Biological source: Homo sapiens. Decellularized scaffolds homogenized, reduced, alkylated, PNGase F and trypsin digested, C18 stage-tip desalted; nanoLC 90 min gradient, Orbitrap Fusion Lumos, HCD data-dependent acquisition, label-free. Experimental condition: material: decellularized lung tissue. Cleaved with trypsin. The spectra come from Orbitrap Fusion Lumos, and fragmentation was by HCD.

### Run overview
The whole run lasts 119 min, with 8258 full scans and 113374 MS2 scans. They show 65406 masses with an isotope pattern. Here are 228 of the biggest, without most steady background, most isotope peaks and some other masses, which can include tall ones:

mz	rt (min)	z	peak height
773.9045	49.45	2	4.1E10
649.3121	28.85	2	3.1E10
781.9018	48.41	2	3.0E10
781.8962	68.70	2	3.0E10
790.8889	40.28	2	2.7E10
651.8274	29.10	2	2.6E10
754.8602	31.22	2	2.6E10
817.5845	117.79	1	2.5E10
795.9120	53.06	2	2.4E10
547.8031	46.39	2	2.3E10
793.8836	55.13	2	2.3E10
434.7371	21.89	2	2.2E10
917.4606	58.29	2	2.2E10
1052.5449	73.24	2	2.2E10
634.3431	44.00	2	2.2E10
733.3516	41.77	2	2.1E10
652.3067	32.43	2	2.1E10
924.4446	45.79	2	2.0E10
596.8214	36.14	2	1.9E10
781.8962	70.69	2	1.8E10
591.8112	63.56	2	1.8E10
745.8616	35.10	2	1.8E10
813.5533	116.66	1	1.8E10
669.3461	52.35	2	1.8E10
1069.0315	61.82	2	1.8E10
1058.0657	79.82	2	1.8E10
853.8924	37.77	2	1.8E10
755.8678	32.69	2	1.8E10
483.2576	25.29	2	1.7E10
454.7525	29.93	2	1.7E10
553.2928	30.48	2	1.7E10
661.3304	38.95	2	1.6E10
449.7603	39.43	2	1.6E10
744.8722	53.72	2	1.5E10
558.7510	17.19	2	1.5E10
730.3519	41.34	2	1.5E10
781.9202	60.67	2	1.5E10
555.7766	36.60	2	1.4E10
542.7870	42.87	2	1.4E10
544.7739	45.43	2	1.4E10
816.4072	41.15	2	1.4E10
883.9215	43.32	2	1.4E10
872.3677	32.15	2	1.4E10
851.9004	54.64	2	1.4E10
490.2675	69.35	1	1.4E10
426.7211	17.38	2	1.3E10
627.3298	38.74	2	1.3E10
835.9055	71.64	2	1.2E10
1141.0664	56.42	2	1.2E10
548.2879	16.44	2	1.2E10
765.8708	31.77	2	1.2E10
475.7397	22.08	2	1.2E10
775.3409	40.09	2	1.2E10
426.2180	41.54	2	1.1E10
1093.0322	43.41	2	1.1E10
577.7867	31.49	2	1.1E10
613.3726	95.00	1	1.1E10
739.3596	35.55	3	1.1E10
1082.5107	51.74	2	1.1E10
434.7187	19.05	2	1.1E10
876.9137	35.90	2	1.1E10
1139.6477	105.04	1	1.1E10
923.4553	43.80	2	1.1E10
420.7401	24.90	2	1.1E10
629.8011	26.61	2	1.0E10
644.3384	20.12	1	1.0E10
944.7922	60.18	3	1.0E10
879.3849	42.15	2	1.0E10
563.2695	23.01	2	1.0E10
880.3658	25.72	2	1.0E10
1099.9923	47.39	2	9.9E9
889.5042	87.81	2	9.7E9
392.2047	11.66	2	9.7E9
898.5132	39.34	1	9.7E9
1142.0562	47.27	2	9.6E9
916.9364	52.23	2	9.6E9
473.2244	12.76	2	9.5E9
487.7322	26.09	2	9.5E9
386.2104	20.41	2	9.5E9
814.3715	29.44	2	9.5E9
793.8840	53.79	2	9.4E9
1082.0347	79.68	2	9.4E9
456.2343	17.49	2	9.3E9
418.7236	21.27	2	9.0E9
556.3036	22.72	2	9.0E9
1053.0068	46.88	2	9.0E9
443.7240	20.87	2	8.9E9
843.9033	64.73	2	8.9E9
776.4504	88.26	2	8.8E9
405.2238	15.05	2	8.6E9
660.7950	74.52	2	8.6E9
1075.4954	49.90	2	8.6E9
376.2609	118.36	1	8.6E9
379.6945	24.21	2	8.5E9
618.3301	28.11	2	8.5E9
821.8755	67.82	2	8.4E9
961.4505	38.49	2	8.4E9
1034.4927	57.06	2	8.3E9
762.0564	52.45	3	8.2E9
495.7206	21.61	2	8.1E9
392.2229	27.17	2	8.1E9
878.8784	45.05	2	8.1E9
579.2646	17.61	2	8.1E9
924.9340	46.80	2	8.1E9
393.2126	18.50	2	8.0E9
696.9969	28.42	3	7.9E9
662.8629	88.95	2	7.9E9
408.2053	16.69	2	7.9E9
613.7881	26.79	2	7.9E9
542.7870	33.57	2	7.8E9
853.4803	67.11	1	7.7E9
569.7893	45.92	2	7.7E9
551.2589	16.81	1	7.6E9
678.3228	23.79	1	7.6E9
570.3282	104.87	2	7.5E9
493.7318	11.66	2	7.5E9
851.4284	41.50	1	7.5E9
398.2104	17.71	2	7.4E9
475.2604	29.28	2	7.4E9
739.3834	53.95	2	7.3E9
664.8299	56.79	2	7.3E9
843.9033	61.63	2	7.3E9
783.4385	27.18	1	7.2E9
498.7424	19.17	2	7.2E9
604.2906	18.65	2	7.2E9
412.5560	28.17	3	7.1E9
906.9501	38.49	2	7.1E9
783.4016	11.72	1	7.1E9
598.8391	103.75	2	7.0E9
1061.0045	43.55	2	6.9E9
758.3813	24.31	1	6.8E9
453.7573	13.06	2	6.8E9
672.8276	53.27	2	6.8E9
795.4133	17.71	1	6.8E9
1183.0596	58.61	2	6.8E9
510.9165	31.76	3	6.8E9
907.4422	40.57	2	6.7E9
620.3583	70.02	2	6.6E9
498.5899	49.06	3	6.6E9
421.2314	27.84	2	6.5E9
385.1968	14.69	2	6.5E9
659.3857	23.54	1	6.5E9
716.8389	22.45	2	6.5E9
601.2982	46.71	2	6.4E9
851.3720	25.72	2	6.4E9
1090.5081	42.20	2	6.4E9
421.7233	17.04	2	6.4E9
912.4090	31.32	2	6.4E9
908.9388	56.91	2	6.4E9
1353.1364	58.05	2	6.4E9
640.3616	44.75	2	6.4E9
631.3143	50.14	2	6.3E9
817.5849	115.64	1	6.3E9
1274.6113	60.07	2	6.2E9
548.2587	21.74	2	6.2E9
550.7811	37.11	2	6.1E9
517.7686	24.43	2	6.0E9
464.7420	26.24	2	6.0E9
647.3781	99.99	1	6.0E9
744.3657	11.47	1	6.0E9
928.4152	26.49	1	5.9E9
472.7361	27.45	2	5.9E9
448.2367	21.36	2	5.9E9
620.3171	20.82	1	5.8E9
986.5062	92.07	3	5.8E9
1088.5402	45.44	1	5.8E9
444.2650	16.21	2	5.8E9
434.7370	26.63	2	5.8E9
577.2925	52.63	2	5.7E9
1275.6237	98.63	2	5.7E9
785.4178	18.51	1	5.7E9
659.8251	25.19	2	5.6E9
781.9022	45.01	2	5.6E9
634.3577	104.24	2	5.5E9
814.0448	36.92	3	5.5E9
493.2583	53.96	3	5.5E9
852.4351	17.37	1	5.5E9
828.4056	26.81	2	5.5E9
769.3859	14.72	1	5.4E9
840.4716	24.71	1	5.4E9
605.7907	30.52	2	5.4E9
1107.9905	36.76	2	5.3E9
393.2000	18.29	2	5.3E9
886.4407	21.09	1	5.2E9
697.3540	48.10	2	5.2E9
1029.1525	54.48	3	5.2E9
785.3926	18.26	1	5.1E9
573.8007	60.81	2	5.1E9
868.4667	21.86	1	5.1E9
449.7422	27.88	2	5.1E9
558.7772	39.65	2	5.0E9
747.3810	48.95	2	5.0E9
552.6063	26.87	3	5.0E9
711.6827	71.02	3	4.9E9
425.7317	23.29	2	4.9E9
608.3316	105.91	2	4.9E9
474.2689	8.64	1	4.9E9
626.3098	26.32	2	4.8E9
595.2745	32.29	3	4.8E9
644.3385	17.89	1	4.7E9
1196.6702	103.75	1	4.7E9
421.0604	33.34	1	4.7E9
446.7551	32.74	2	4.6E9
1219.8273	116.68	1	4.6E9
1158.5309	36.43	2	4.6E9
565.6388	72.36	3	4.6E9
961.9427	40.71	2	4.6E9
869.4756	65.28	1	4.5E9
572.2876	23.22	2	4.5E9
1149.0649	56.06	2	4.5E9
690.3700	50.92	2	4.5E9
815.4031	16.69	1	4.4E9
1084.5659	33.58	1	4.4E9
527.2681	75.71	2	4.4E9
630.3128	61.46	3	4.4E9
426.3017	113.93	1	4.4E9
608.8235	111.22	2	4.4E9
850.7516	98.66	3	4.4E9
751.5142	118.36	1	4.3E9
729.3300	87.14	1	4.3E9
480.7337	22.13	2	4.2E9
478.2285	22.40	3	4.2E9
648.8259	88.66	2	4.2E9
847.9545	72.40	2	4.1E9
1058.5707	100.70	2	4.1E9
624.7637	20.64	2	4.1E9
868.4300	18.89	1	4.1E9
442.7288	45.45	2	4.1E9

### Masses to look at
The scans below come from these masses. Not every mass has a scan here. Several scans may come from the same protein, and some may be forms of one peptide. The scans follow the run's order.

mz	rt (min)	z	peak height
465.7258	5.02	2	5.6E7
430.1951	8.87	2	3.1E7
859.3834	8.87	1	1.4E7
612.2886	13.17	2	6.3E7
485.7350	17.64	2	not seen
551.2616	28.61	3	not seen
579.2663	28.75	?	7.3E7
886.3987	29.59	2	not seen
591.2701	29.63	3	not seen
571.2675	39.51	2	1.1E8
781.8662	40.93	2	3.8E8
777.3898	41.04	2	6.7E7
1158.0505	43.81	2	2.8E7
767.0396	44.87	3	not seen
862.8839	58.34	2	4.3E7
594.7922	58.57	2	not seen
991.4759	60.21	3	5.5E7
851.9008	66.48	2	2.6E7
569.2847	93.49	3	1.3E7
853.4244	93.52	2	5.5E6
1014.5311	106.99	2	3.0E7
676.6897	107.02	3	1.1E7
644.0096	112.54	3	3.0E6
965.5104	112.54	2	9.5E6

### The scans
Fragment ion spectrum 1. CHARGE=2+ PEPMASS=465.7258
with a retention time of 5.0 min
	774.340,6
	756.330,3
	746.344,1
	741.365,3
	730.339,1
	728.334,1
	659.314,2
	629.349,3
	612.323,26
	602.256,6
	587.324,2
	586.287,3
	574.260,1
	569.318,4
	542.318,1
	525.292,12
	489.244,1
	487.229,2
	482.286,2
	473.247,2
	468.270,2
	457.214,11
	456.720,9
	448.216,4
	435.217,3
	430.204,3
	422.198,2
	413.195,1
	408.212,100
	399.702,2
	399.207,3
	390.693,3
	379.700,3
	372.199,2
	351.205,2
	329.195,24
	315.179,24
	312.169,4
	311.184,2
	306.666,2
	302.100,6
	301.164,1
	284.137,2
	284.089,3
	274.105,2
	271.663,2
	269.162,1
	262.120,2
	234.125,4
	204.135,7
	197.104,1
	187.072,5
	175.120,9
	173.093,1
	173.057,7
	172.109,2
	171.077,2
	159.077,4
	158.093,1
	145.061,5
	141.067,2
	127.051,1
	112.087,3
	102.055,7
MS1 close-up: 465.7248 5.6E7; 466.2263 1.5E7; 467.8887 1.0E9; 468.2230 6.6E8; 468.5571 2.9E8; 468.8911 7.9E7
Best hit: DGESGRPGR
Estimated confidence: confident, 99%
Protein: Collagen alpha-1(III) chain (COL3A1, P02461)
Fragment annotation:
102.055  immonium E
112.087  immonium R-NH3
145.061  a2
158.093  y1-NH3
159.077  internal GE-CO
173.057  b2
175.120  y1
187.072  internal GE
271.663  y5++
274.105  a3
284.089  b3-H2O
301.164  internal SGR
302.100  b3
306.666  y6-NH3++
311.184  y3-H2O
312.169  y3-NH3
315.179  y6++
329.195  y3
379.700  y7++
399.207  y8-H2O++
399.702  y8-NH3++
408.212  y8++
430.204  internal ESGR
456.720  precursor-H2O++
457.214  precursor-NH3++
468.270  y4-NH3
525.292  y5-NH3
542.318  y5
574.260  a6
602.256  b6
612.323  y6-NH3
629.349  y6
728.334  a8
741.365  y7-NH3
756.330  b8

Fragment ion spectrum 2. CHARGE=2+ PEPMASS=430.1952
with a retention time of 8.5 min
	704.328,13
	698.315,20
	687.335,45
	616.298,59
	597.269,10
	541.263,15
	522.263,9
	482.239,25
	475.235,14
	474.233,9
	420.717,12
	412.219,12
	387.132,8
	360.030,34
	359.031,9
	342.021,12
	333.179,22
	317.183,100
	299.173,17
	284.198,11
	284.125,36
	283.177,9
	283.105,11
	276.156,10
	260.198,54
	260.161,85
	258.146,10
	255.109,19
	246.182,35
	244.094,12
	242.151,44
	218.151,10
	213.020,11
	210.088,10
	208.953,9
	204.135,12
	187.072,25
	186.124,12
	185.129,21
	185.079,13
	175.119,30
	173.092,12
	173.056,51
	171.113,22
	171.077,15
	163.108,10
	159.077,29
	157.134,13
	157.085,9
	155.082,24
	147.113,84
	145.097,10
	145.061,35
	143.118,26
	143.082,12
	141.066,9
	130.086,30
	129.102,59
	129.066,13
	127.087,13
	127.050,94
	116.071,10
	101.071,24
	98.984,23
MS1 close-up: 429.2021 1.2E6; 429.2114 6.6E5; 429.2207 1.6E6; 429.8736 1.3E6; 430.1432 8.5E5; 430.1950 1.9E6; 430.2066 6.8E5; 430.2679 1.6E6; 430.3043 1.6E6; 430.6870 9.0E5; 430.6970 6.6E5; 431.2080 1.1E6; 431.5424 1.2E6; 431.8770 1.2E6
Best hit: GDAGQ[+0.9840]PGEK
Estimated confidence: probable, 95%
Protein: Collagen alpha-1(III) chain (COL3A1, P02461)
Fragment annotation:
129.102  y1-H2O
130.086  y1-NH3
145.061  a2
147.113  y1
173.056  b2
244.094  b3
258.146  y2-H2O
276.156  y2
283.105  b4-H2O
284.125  internal GQ[+0.9840]P
333.179  y3
412.219  y4-H2O
541.263  y5-H2O
616.298  y6
687.335  y7

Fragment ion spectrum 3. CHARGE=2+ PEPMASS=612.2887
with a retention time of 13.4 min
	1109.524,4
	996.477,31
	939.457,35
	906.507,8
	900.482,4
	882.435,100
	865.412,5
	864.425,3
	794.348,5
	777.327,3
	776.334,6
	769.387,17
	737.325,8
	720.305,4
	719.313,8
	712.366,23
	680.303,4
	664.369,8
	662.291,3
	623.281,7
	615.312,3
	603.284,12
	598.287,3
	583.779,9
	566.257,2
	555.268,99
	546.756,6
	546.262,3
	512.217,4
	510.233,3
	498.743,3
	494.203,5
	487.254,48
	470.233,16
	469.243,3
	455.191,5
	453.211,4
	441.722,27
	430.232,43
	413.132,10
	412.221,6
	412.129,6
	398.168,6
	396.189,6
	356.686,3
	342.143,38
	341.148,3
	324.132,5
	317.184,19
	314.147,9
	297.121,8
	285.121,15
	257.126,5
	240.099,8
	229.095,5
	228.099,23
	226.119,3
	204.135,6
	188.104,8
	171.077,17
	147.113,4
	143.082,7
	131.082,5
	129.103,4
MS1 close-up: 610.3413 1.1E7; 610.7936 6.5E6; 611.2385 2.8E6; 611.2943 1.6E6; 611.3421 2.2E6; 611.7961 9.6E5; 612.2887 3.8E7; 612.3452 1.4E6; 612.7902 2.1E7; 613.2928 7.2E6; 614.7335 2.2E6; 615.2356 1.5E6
Best hit: GGP[+15.9949]GGP[+15.9949]GPQGP[+15.9949]P[+15.9949]GK
Estimated confidence: probable, 90%
Protein: Collagen alpha-1(III) chain (COL3A1, P02461)
Fragment annotation:
129.103  y1-H2O
143.082  internal GP[+15.9949]-CO
147.113  y1
171.077  internal GP[+15.9949]
204.135  y2
226.119  internal PQ
228.099  b3
257.126  a4
285.121  b4
314.147  a5
317.184  y3
324.132  b5-H2O
341.148  internal P[+15.9949]GGP[+15.9949]
342.143  b5
356.686  y7++
396.189  internal P[+15.9949]GPQ
398.168  internal P[+15.9949]GGP[+15.9949]G
412.221  y4-H2O
430.232  y4
441.722  y9++
453.211  internal P[+15.9949]GPQG
455.191  b6
470.233  y10++
487.254  y5
494.203  b7-H2O
498.743  y11++
512.217  b7
546.756  y12-NH3++
555.268  y12++
566.257  internal P[+15.9949]GPQGP[+15.9949]
583.779  y13++
598.287  y6-NH3
603.284  precursor-H2O++
615.312  y6
712.366  y7
719.313  b9-H2O
720.305  b9-NH3
737.325  b9
769.387  y8
776.334  b10-H2O
777.327  b10-NH3
794.348  b10
865.412  y9-NH3
882.435  y9
939.457  y10
996.477  y11
1109.524  y12

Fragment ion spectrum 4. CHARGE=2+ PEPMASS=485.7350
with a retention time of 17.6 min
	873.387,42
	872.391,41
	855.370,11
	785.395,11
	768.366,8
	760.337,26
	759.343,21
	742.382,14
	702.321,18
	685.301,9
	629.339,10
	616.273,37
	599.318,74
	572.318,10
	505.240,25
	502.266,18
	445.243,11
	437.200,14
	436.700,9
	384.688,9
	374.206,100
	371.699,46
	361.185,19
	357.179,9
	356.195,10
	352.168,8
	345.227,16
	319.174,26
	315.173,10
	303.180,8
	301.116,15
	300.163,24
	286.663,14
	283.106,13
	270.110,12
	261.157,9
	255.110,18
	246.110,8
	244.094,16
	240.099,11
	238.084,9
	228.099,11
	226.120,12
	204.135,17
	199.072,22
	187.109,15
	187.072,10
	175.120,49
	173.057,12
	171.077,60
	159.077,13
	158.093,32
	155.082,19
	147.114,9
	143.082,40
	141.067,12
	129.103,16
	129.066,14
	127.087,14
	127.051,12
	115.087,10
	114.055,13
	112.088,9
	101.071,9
Best hit: GDAGAPGAP[+15.9949]GGK
Estimated confidence: probable, 90%
Protein: Collagen alpha-1(III) chain (COL3A1, P02461)
Fragment annotation:
129.103  y1-H2O
147.114  y1
173.057  b2
187.109  y2-NH3
204.135  y2
226.120  internal GAP
228.099  internal P[+15.9949]GG
244.094  b3
261.157  y3
283.106  b4-H2O
300.163  y7++
301.116  b4
356.195  y4-H2O
357.179  y4-NH3
374.206  y4
445.243  y5
502.266  y6
599.318  y7

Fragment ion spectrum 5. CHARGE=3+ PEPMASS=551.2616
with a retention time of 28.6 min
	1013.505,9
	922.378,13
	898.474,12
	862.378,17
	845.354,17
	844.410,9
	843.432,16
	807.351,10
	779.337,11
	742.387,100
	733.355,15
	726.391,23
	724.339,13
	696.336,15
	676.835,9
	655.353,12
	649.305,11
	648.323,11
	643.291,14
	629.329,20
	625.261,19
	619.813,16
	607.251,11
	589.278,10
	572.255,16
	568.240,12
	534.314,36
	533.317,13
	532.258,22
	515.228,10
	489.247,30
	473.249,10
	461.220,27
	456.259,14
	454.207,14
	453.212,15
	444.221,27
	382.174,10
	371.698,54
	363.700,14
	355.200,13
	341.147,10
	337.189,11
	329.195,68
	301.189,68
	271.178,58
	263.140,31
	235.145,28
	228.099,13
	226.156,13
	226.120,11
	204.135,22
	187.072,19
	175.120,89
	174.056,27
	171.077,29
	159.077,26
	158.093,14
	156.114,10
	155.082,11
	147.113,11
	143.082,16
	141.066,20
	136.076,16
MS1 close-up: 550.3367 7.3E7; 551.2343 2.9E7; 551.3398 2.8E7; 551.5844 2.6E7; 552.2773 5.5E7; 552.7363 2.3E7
Best hit: GEP[+15.9949]GGPGADGVP[+15.9949]GKDGPR
Estimated confidence: likely, 75%
Protein: Collagen alpha-1(III) chain (COL3A1, P02461), if the peptide is right
Fragment annotation:
158.093  y1-NH3
159.077  a2
175.120  y1
187.072  b2
226.120  internal PGA
228.099  internal P[+15.9949]GG
329.195  y3
341.147  internal PGAD
371.698  y7++
382.174  internal P[+15.9949]GGPG
444.221  y4
453.212  internal P[+15.9949]GGPGA
532.258  y17+++
568.240  b7
619.813  y13++
648.323  y14++
676.835  y15++
733.355  y16++
742.387  y7
898.474  y9
1013.505  y10

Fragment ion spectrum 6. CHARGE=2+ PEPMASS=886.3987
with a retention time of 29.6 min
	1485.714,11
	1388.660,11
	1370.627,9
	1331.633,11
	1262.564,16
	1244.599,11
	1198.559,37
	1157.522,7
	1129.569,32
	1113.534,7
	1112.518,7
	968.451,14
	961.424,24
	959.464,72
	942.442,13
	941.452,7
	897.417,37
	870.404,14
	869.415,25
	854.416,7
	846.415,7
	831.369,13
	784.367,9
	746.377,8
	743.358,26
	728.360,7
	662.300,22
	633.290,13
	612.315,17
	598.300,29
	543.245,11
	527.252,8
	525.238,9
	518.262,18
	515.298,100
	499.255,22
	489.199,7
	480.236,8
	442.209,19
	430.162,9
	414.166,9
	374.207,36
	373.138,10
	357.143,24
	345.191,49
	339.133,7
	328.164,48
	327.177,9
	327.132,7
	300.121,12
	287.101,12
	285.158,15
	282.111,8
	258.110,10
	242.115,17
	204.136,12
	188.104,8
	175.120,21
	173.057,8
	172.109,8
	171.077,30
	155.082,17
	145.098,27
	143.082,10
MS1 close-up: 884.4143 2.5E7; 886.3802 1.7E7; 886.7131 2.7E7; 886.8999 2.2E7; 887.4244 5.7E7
Best hit: DGNPGSDGLP[+15.9949]GRDGSP[+15.9949]GGK
Estimated confidence: likely, 75%
Protein: Collagen alpha-1(III) chain (COL3A1, P02461), if the peptide is right
Fragment annotation:
173.057  b2
204.136  y2
242.115  internal PGS
258.110  internal GSP[+15.9949]
287.101  b3
357.143  internal PGSD
373.138  internal DGSP[+15.9949]
374.207  y4
414.166  internal PGSDG
442.209  internal P[+15.9949]GRD
480.236  y10++
518.262  y6
527.252  internal PGSDGL
633.290  y7
743.358  y16++
846.415  y9
941.452  y10-H2O
942.442  y10-NH3
959.464  y10
1129.569  y12
1244.599  y13
1331.633  y14
1388.660  y15
1485.714  y16

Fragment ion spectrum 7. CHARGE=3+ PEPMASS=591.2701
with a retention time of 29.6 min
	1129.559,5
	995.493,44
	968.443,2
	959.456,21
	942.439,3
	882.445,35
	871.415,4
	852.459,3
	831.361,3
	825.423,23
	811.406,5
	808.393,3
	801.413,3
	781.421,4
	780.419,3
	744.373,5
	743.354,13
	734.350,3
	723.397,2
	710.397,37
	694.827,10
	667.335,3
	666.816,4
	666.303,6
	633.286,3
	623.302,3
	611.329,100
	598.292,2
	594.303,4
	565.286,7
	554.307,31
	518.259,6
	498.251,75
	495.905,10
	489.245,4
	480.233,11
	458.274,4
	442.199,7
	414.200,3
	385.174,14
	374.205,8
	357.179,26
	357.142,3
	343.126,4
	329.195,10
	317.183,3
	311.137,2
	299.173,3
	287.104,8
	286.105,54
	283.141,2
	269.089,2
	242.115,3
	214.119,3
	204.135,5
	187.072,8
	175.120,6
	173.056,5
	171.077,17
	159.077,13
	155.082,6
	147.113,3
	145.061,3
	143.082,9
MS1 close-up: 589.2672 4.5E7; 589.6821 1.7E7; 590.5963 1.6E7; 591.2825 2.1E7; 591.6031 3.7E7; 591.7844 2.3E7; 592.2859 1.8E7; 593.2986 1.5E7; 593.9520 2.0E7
Best hit: DGNPGSDGLP[+15.9949]GRDGSP[+15.9949]GGK
Estimated confidence: likely, 70%
Protein: Collagen alpha-1(III) chain (COL3A1, P02461), if the peptide is right
Fragment annotation:
145.061  a2
147.113  y1
173.056  b2
204.135  y2
269.089  b3-H2O
357.179  y4-NH3
374.205  y4
480.233  y10++
495.905  y16+++
518.259  y6
565.286  y12++
633.286  y7
694.827  y15++
734.350  y16-H2O++
743.354  y16++
942.439  y10-NH3
959.456  y10
1129.559  y12

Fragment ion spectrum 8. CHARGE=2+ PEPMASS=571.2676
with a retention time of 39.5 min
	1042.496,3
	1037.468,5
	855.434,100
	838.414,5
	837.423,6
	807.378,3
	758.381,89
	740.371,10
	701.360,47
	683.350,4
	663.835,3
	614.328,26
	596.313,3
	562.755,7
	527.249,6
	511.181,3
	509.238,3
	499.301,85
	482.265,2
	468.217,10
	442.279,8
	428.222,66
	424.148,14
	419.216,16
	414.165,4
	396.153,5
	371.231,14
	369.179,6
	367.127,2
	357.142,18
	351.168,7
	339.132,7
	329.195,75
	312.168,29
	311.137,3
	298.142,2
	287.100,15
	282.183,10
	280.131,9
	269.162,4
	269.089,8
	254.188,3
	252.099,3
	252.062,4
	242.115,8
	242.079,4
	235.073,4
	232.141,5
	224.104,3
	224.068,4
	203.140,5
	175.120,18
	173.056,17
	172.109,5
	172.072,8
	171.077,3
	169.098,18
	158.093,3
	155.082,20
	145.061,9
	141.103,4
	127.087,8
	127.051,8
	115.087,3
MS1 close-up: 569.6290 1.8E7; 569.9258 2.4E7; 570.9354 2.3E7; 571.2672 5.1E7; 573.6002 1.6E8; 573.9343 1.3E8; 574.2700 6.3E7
Best hit: DGNPGSDGLPGR
Estimated confidence: confident, 99%
Protein: Collagen alpha-1(III) chain (COL3A1, P02461)
Fragment annotation:
127.087  internal PG-CO
145.061  a2
155.082  internal PG
158.093  y1-NH3
172.072  internal GN
173.056  b2
175.120  y1
224.104  internal PGS-H2O
232.141  y2
242.115  internal PGS
269.089  b3-H2O
287.100  b3
312.168  y3-NH3
329.195  y3
357.142  internal PGSD
367.127  b4-NH3
414.165  internal PGSDG
419.216  y9-H2O++
424.148  b5-NH3
428.222  y9++
442.279  y4
499.301  y5
511.181  b6-NH3
527.249  internal PGSDGL
562.755  precursor-NH3++
596.313  y6-H2O
614.328  y6
683.350  y7-H2O
701.360  y7
740.371  y8-H2O
758.381  y8
837.423  y9-H2O
838.414  y9-NH3
855.434  y9

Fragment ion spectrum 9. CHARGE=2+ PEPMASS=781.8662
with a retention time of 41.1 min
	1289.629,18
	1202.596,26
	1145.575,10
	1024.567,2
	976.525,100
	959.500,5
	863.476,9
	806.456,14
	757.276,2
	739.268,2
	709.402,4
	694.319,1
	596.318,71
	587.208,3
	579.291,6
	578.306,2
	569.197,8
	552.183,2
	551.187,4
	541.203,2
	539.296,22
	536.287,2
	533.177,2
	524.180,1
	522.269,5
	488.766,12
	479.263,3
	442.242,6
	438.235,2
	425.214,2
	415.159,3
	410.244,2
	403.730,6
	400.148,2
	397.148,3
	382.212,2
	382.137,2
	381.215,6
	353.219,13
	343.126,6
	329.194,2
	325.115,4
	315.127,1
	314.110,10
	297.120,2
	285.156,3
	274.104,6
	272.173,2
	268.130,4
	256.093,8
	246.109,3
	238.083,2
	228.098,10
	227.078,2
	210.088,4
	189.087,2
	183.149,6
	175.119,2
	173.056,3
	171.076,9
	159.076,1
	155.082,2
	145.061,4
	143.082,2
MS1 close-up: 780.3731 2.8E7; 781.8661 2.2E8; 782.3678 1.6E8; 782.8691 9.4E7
Best hit: no peptide assigned

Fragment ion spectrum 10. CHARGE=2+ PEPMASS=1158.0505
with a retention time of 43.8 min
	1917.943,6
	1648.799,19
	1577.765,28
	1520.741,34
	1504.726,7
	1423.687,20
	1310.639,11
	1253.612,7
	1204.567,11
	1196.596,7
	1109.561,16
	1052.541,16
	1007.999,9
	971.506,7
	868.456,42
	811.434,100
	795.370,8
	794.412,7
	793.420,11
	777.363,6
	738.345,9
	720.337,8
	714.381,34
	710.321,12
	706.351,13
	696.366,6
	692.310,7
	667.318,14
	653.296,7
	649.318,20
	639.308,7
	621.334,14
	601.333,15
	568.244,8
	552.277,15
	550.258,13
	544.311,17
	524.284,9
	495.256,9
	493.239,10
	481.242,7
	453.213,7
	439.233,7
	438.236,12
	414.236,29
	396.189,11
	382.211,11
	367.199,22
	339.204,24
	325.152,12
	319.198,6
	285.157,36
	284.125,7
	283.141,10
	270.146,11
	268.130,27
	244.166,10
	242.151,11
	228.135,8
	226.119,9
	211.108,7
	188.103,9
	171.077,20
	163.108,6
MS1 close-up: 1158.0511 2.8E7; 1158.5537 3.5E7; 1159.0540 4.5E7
Best hit: unidentified

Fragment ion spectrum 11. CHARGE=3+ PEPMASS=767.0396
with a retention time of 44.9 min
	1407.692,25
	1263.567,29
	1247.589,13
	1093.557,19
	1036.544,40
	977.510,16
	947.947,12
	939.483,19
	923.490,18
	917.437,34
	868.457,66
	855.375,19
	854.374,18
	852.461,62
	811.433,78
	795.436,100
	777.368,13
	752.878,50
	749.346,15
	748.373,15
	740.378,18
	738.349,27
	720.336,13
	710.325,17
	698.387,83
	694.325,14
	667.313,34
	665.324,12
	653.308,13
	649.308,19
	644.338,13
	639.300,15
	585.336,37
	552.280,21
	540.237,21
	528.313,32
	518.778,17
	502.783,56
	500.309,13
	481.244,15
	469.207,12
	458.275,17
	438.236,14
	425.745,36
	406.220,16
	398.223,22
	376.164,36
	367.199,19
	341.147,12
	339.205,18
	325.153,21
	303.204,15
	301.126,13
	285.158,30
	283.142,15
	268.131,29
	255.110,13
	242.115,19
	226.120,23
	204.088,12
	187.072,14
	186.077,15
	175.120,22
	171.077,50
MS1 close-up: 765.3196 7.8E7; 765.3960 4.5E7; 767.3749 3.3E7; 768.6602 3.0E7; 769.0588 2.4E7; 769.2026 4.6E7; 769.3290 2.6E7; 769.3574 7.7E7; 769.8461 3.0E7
Best hit: GEGGPP[+15.9949]GVAGPP[+15.9949]GGSGPAGP[+15.9949]P[+15.9949]GPQGVK
Estimated confidence: unlikely, 35%
Lower-ranked matches: GEGGPP[+15.9949]GVAGPP[+15.9949]GGSGP[+15.9949]AGPP[+15.9949]GPQGVK (unlikely, 30%)
The peaks do not settle the modification site.
Protein: Collagen alpha-1(III) chain (COL3A1, P02461), if the peptide is right
Fragment annotation (first sequence):
187.072  b2
226.120  internal AGP
242.115  internal SGP
268.131  internal GPP[+15.9949]
283.142  internal GPQ
285.158  internal QGV
303.204  y3
325.153  internal GGPP[+15.9949]
341.147  internal EGGP
367.199  internal PP[+15.9949]GV
406.220  y8++
438.236  internal PP[+15.9949]GVA
469.207  internal PP[+15.9949]GGSG
518.778  y11++
528.313  y5
552.280  internal P[+15.9949]GPQGV
585.336  y6
667.313  b8
698.387  y7
720.336  b9-H2O
738.349  b9
752.878  y17++
811.433  y8
868.457  y9
939.483  y10
1036.544  y11
1093.557  y12
1263.567  b16
1407.692  y16

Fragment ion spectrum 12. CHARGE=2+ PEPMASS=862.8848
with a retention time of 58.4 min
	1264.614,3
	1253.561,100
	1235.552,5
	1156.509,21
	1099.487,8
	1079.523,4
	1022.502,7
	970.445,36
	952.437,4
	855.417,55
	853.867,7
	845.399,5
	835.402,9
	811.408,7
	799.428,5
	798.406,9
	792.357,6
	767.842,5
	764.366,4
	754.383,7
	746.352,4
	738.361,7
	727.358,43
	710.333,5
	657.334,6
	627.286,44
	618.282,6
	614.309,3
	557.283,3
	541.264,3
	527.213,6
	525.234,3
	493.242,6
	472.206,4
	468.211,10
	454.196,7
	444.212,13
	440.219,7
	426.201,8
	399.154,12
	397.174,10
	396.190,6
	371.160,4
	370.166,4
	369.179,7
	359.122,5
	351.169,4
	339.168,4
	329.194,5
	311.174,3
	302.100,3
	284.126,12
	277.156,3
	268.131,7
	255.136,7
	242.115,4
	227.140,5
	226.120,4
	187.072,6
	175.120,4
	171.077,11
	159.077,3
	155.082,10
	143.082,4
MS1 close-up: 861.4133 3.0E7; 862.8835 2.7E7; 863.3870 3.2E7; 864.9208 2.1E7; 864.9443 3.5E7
Best hit: GEN[+0.9840]GLPGEN[+0.9840]GAP[+15.9949]GPMGPR
Estimated confidence: confident, 99%
Protein: Collagen alpha-1(III) chain (COL3A1, P02461)
Fragment annotation:
143.082  internal P[+15.9949]G-CO
155.082  internal PG
159.077  a2
171.077  internal P[+15.9949]G
175.120  y1
187.072  b2
242.115  internal GAP[+15.9949]
268.131  internal P[+15.9949]GP
284.126  internal PGE
302.100  b3
329.194  y3
339.168  internal AP[+15.9949]GP
359.122  b4
399.154  internal PGEN[+0.9840]
444.212  a5
454.196  b5-H2O
472.206  b5
527.213  internal PGEN[+0.9840]GA
557.283  y5
614.309  y6
618.282  y13-H2O++
627.286  y13++
710.333  y7-NH3
727.358  y7
855.417  y9
970.445  y10
1099.487  y11
1156.509  y12
1235.552  y13-H2O
1253.561  y13

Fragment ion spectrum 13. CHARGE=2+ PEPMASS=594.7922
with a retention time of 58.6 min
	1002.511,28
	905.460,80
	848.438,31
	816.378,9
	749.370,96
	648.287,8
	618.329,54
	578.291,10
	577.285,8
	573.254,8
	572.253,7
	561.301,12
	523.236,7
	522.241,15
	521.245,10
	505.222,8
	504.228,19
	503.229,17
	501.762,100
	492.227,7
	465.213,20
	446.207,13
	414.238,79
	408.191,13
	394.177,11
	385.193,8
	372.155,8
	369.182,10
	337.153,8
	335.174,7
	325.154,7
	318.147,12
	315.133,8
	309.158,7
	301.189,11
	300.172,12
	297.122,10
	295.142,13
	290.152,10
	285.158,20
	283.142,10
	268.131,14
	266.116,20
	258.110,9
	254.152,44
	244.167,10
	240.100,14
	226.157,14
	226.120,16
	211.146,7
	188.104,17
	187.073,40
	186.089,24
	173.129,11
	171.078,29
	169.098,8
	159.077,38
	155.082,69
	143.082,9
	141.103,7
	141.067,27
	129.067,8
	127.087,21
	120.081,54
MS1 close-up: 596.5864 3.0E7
Best hit: GQ[+0.9840]PGVMGFP[+15.9949]GPK
Estimated confidence: confident, 99%
Protein: Collagen alpha-1(III) chain (COL3A1, P02461) (or a close relative)
Fragment annotation:
120.081  immonium F
127.087  internal PG-CO
143.082  internal P[+15.9949]G-CO
155.082  internal PG
159.077  a2
171.078  internal P[+15.9949]G
187.073  b2
226.157  y2-H2O
244.167  y2
254.152  internal PGV
266.116  b3-H2O
268.131  internal P[+15.9949]GP
301.189  y3
318.147  internal GFP[+15.9949]
385.193  internal PGVM
414.238  y4
501.762  y10++
561.301  y5
618.329  y6
749.370  y7
848.438  y8
905.460  y9
1002.511  y10

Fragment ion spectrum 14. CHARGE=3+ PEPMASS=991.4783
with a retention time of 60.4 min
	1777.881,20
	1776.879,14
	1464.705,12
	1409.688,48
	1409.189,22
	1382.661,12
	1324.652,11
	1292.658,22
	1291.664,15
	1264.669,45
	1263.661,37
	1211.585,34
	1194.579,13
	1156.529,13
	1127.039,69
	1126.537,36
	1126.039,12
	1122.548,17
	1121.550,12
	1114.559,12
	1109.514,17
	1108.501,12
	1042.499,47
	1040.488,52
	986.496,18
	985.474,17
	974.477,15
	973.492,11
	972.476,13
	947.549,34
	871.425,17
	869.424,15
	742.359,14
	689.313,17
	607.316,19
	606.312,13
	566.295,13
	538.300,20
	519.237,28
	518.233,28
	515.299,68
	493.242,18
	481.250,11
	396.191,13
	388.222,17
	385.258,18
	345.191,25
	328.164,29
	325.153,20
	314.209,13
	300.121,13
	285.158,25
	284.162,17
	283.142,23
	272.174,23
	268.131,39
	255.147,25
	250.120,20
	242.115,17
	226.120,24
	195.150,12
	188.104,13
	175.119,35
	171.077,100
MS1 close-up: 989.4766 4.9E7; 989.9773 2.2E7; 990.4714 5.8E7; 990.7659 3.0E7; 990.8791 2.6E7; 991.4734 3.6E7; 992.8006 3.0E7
Best hit: GPP[+15.9949]GPQGLP[+15.9949]GLAGTAGEP[+15.9949]GRDGNPGSDGLP[+15.9949]GR
Estimated confidence: possible, 40%
Protein: Collagen alpha-1(III) chain (COL3A1, P02461), if the peptide is right
Fragment annotation:
175.119  y1
242.115  internal PGS
250.120  b3-H2O
268.131  b3
283.142  internal GPQ
284.162  internal GLP[+15.9949]
300.121  internal GEP[+15.9949]
325.153  b4
328.164  y3-NH3
345.191  y3
396.191  internal P[+15.9949]GPQ
493.242  y10++
515.299  y5
566.295  internal P[+15.9949]GPQGL
742.359  y15++
871.425  y9
972.476  y31+++
985.474  y10
986.496  b11-NH3
1042.499  y11
1114.559  b13-NH3
1127.039  y24++
1324.652  y28++
1409.688  y30++

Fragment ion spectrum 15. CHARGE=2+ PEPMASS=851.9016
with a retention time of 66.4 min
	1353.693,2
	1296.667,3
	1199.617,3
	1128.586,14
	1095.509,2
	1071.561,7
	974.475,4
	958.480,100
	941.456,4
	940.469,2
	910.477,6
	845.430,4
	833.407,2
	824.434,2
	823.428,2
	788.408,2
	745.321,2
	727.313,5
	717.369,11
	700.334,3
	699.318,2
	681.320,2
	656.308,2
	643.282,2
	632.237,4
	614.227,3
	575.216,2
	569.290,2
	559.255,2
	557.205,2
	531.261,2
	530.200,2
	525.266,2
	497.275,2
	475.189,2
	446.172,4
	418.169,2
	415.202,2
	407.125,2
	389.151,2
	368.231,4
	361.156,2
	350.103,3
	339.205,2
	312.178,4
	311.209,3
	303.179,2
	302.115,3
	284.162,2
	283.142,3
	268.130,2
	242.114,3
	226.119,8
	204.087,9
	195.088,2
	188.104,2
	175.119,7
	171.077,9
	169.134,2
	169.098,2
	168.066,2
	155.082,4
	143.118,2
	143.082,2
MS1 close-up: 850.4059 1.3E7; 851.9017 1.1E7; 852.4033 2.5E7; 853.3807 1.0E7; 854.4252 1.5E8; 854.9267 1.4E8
Best hit: unidentified

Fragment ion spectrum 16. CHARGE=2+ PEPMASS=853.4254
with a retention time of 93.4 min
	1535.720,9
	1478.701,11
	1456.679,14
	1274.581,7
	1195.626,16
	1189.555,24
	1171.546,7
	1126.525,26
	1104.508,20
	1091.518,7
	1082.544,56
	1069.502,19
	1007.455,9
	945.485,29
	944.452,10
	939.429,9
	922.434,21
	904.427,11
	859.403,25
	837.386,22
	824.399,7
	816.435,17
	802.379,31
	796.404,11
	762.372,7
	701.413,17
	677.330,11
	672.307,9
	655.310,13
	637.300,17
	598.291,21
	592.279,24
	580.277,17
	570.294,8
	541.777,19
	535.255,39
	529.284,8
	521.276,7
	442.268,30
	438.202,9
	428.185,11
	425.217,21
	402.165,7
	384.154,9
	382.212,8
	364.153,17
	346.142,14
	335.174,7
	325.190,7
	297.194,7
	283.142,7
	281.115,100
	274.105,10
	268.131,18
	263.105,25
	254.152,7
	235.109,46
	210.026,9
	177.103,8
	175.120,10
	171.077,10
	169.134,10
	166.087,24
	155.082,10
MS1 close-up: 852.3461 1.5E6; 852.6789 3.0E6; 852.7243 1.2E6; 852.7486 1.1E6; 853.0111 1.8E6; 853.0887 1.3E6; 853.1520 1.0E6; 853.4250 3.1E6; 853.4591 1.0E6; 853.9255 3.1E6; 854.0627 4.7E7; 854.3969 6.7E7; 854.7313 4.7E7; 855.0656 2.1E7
Best hit: FN[+0.9840]TFIHEDIWNIR
Estimated confidence: confident, 98%
Protein: Ribonuclease 4 (RNASE4, P34096)
Fragment annotation:
175.120  y1
235.109  a2
263.105  b2
346.142  b3-H2O
364.153  b3
541.777  y8++
701.413  y5
816.435  y6
945.485  y7
1082.544  y8
1195.626  y9

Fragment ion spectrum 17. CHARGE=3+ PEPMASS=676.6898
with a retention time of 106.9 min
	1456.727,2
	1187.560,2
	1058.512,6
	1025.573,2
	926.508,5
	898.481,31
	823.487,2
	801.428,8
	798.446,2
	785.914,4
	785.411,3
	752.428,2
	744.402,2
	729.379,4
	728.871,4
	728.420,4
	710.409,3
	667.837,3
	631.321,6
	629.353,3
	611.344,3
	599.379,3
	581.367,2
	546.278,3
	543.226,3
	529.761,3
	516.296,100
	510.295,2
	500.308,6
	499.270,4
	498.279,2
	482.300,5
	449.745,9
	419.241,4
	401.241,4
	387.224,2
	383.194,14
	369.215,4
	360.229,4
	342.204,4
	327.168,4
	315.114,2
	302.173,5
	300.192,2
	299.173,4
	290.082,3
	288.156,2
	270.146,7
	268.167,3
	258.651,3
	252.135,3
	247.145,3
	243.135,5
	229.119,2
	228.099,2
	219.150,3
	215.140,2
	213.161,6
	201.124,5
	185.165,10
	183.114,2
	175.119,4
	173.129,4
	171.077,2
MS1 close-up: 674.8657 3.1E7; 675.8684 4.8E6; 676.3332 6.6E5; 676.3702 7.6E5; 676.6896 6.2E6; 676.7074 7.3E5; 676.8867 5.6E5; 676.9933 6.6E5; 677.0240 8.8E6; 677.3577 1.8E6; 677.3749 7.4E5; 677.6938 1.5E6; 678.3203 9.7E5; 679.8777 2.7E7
Best hit: VTSVLVELEC[+57.0215]PGLDPPFR
Estimated confidence: confident, 99%
Protein: Gremlin-2 (GREM2, Q9H772)
Fragment annotation:
173.129  a2
175.119  y1
183.114  b2-H2O
185.165  internal VL-CO
201.124  b2
213.161  internal VL
215.140  internal EL-CO
229.119  internal VE
243.135  internal EL
258.651  y4++
268.167  internal PGL
270.146  b3-H2O
288.156  b3
290.082  internal EC[+57.0215]
300.192  internal SVL
315.114  internal C[+57.0215]PG
342.204  internal LVE
369.215  b4-H2O
383.194  internal PGLD
387.224  b4
401.241  internal TSVL
419.241  y3
449.745  y8++
482.300  b5-H2O
499.270  y4-NH3
500.308  b5
516.296  y4
529.761  y9++
581.367  b6-H2O
599.379  b6
631.321  y5
710.409  b7-H2O
728.420  b7
744.402  y6
801.428  y7
823.487  b8-H2O
898.481  y8
1058.512  y9
1187.560  y10

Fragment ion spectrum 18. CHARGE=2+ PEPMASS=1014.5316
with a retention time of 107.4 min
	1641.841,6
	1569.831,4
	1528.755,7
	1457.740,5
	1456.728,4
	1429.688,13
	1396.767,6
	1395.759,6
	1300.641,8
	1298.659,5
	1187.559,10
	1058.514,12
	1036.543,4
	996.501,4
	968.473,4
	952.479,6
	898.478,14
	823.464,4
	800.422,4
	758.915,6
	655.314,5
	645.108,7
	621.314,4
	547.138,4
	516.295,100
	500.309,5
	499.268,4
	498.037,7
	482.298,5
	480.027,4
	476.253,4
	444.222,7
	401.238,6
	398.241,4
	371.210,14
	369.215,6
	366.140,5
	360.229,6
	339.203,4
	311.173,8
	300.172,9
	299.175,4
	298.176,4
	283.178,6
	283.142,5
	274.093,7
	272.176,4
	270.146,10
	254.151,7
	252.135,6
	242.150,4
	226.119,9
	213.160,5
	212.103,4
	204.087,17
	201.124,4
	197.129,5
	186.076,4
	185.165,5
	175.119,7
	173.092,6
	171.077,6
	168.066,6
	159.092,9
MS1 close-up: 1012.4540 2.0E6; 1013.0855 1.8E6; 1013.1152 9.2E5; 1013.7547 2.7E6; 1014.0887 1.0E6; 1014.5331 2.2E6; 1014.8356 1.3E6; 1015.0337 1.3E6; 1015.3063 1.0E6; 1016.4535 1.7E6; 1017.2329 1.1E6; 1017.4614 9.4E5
The same neutral mass as scan 17, at another charge and at about the same time. The peaks in common include that scan's b2, b5, y1, y4, y8, y9 and y10.
Best hit: VTSVLVELEC[+57.0215]PGLDPPFR
Estimated confidence: confident, 99%
Protein: Gremlin-2 (GREM2, Q9H772)
Fragment annotation:
175.119  y1
185.165  internal VL-CO
201.124  b2
213.160  internal VL
270.146  b3-H2O
369.215  b4-H2O
401.238  internal TSVL
482.298  b5-H2O
499.268  y4-NH3
500.309  b5
516.295  y4
898.478  y8
1058.514  y9
1187.559  y10
1300.641  y11
1429.688  y12
1528.755  y13
1641.841  y14

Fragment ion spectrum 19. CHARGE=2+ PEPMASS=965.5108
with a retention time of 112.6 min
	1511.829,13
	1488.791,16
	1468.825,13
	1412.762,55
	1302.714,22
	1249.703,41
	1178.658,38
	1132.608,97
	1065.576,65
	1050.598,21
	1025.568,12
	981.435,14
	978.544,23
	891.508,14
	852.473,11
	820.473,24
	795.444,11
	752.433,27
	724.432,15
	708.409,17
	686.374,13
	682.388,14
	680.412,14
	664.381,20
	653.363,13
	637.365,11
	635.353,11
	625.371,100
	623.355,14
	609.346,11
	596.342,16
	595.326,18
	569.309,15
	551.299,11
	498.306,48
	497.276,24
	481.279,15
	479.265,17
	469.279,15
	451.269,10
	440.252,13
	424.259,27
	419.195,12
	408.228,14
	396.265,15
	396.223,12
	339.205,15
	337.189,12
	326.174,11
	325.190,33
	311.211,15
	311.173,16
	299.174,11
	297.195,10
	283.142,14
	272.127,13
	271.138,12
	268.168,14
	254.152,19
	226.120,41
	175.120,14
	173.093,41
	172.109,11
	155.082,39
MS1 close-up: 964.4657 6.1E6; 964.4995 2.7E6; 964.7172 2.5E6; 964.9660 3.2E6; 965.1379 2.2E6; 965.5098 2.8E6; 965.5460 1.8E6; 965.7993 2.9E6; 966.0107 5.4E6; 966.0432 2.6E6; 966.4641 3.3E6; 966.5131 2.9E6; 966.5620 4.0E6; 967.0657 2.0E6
Best hit: EAAFVYAISSAGVAFAVTR
Estimated confidence: confident, 98%
Protein: Protein Wnt-4 (WNT4, P56705)
Fragment annotation:
173.093  a2
175.120  y1
272.127  b3
299.174  internal AGVA
419.195  b4
664.381  y6
820.473  y8
891.508  y9
978.544  y10
1065.576  y11
1178.658  y12
1249.703  y13
1412.762  y14
1511.829  y15

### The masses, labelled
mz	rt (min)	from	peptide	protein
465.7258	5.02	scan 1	DGESGRPGR	COL3A1
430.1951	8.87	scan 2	GDAGQ[+0.9840]PGEK	COL3A1
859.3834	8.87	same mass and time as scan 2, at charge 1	GDAGQ[+0.9840]PGEK	COL3A1
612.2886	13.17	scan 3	GGP[+15.9949]GGP[+15.9949]GPQGP[+15.9949]P[+15.9949]GK	COL3A1
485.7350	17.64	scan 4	GDAGAPGAP[+15.9949]GGK	COL3A1
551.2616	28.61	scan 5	GEP[+15.9949]GGPGADGVP[+15.9949]GKDGPR (uncertain)	COL3A1, if the peptide is right
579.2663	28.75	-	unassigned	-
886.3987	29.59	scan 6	DGNPGSDGLP[+15.9949]GRDGSP[+15.9949]GGK (uncertain)	COL3A1, if the peptide is right
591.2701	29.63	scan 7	DGNPGSDGLP[+15.9949]GRDGSP[+15.9949]GGK (uncertain)	COL3A1, if the peptide is right
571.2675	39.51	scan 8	DGNPGSDGLPGR	COL3A1
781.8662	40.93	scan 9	unassigned	-
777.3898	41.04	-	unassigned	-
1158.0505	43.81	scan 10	unassigned	-
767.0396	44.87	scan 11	GEGGPP[+15.9949]GVAGPP[+15.9949]GGSGPAGP[+15.9949]P[+15.9949]GPQGVK (only a guess)	COL3A1, if the peptide is right
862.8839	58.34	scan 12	GEN[+0.9840]GLPGEN[+0.9840]GAP[+15.9949]GPMGPR	COL3A1
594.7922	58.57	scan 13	GQ[+0.9840]PGVMGFP[+15.9949]GPK	COL3A1 (or a close relative)
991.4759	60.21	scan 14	GPP[+15.9949]GPQGLP[+15.9949]GLAGTAGEP[+15.9949]GRDGNPGSDGLP[+15.9949]GR (only a guess)	COL3A1, if the peptide is right
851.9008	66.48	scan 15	unassigned	-
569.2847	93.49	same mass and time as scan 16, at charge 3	FN[+0.9840]TFIHEDIWNIR	RNASE4
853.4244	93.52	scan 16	FN[+0.9840]TFIHEDIWNIR	RNASE4
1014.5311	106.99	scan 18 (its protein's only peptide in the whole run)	VTSVLVELEC[+57.0215]PGLDPPFR	GREM2 (rests on one peptide)
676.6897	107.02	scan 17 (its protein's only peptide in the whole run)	VTSVLVELEC[+57.0215]PGLDPPFR	GREM2 (rests on one peptide)
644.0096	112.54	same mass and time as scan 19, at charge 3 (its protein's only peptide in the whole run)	EAAFVYAISSAGVAFAVTR	WNT4 (rests on one peptide)
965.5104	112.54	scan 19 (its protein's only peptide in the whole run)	EAAFVYAISSAGVAFAVTR	WNT4 (rests on one peptide)

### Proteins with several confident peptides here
- Scans 1, 2, 3, 4, 8, 12 and 13: 7 peptides of Collagen alpha-1(III) chain (COL3A1, P02461). These scans cover residues 230-238, 285-302, 573-584, 597-610, 663-674, 924-932 and 1013-1024 of its 1466 residues. 1 of the peptides could also come from a close relative. Scans 5, 6, 7, 11 and 14 may belong here too.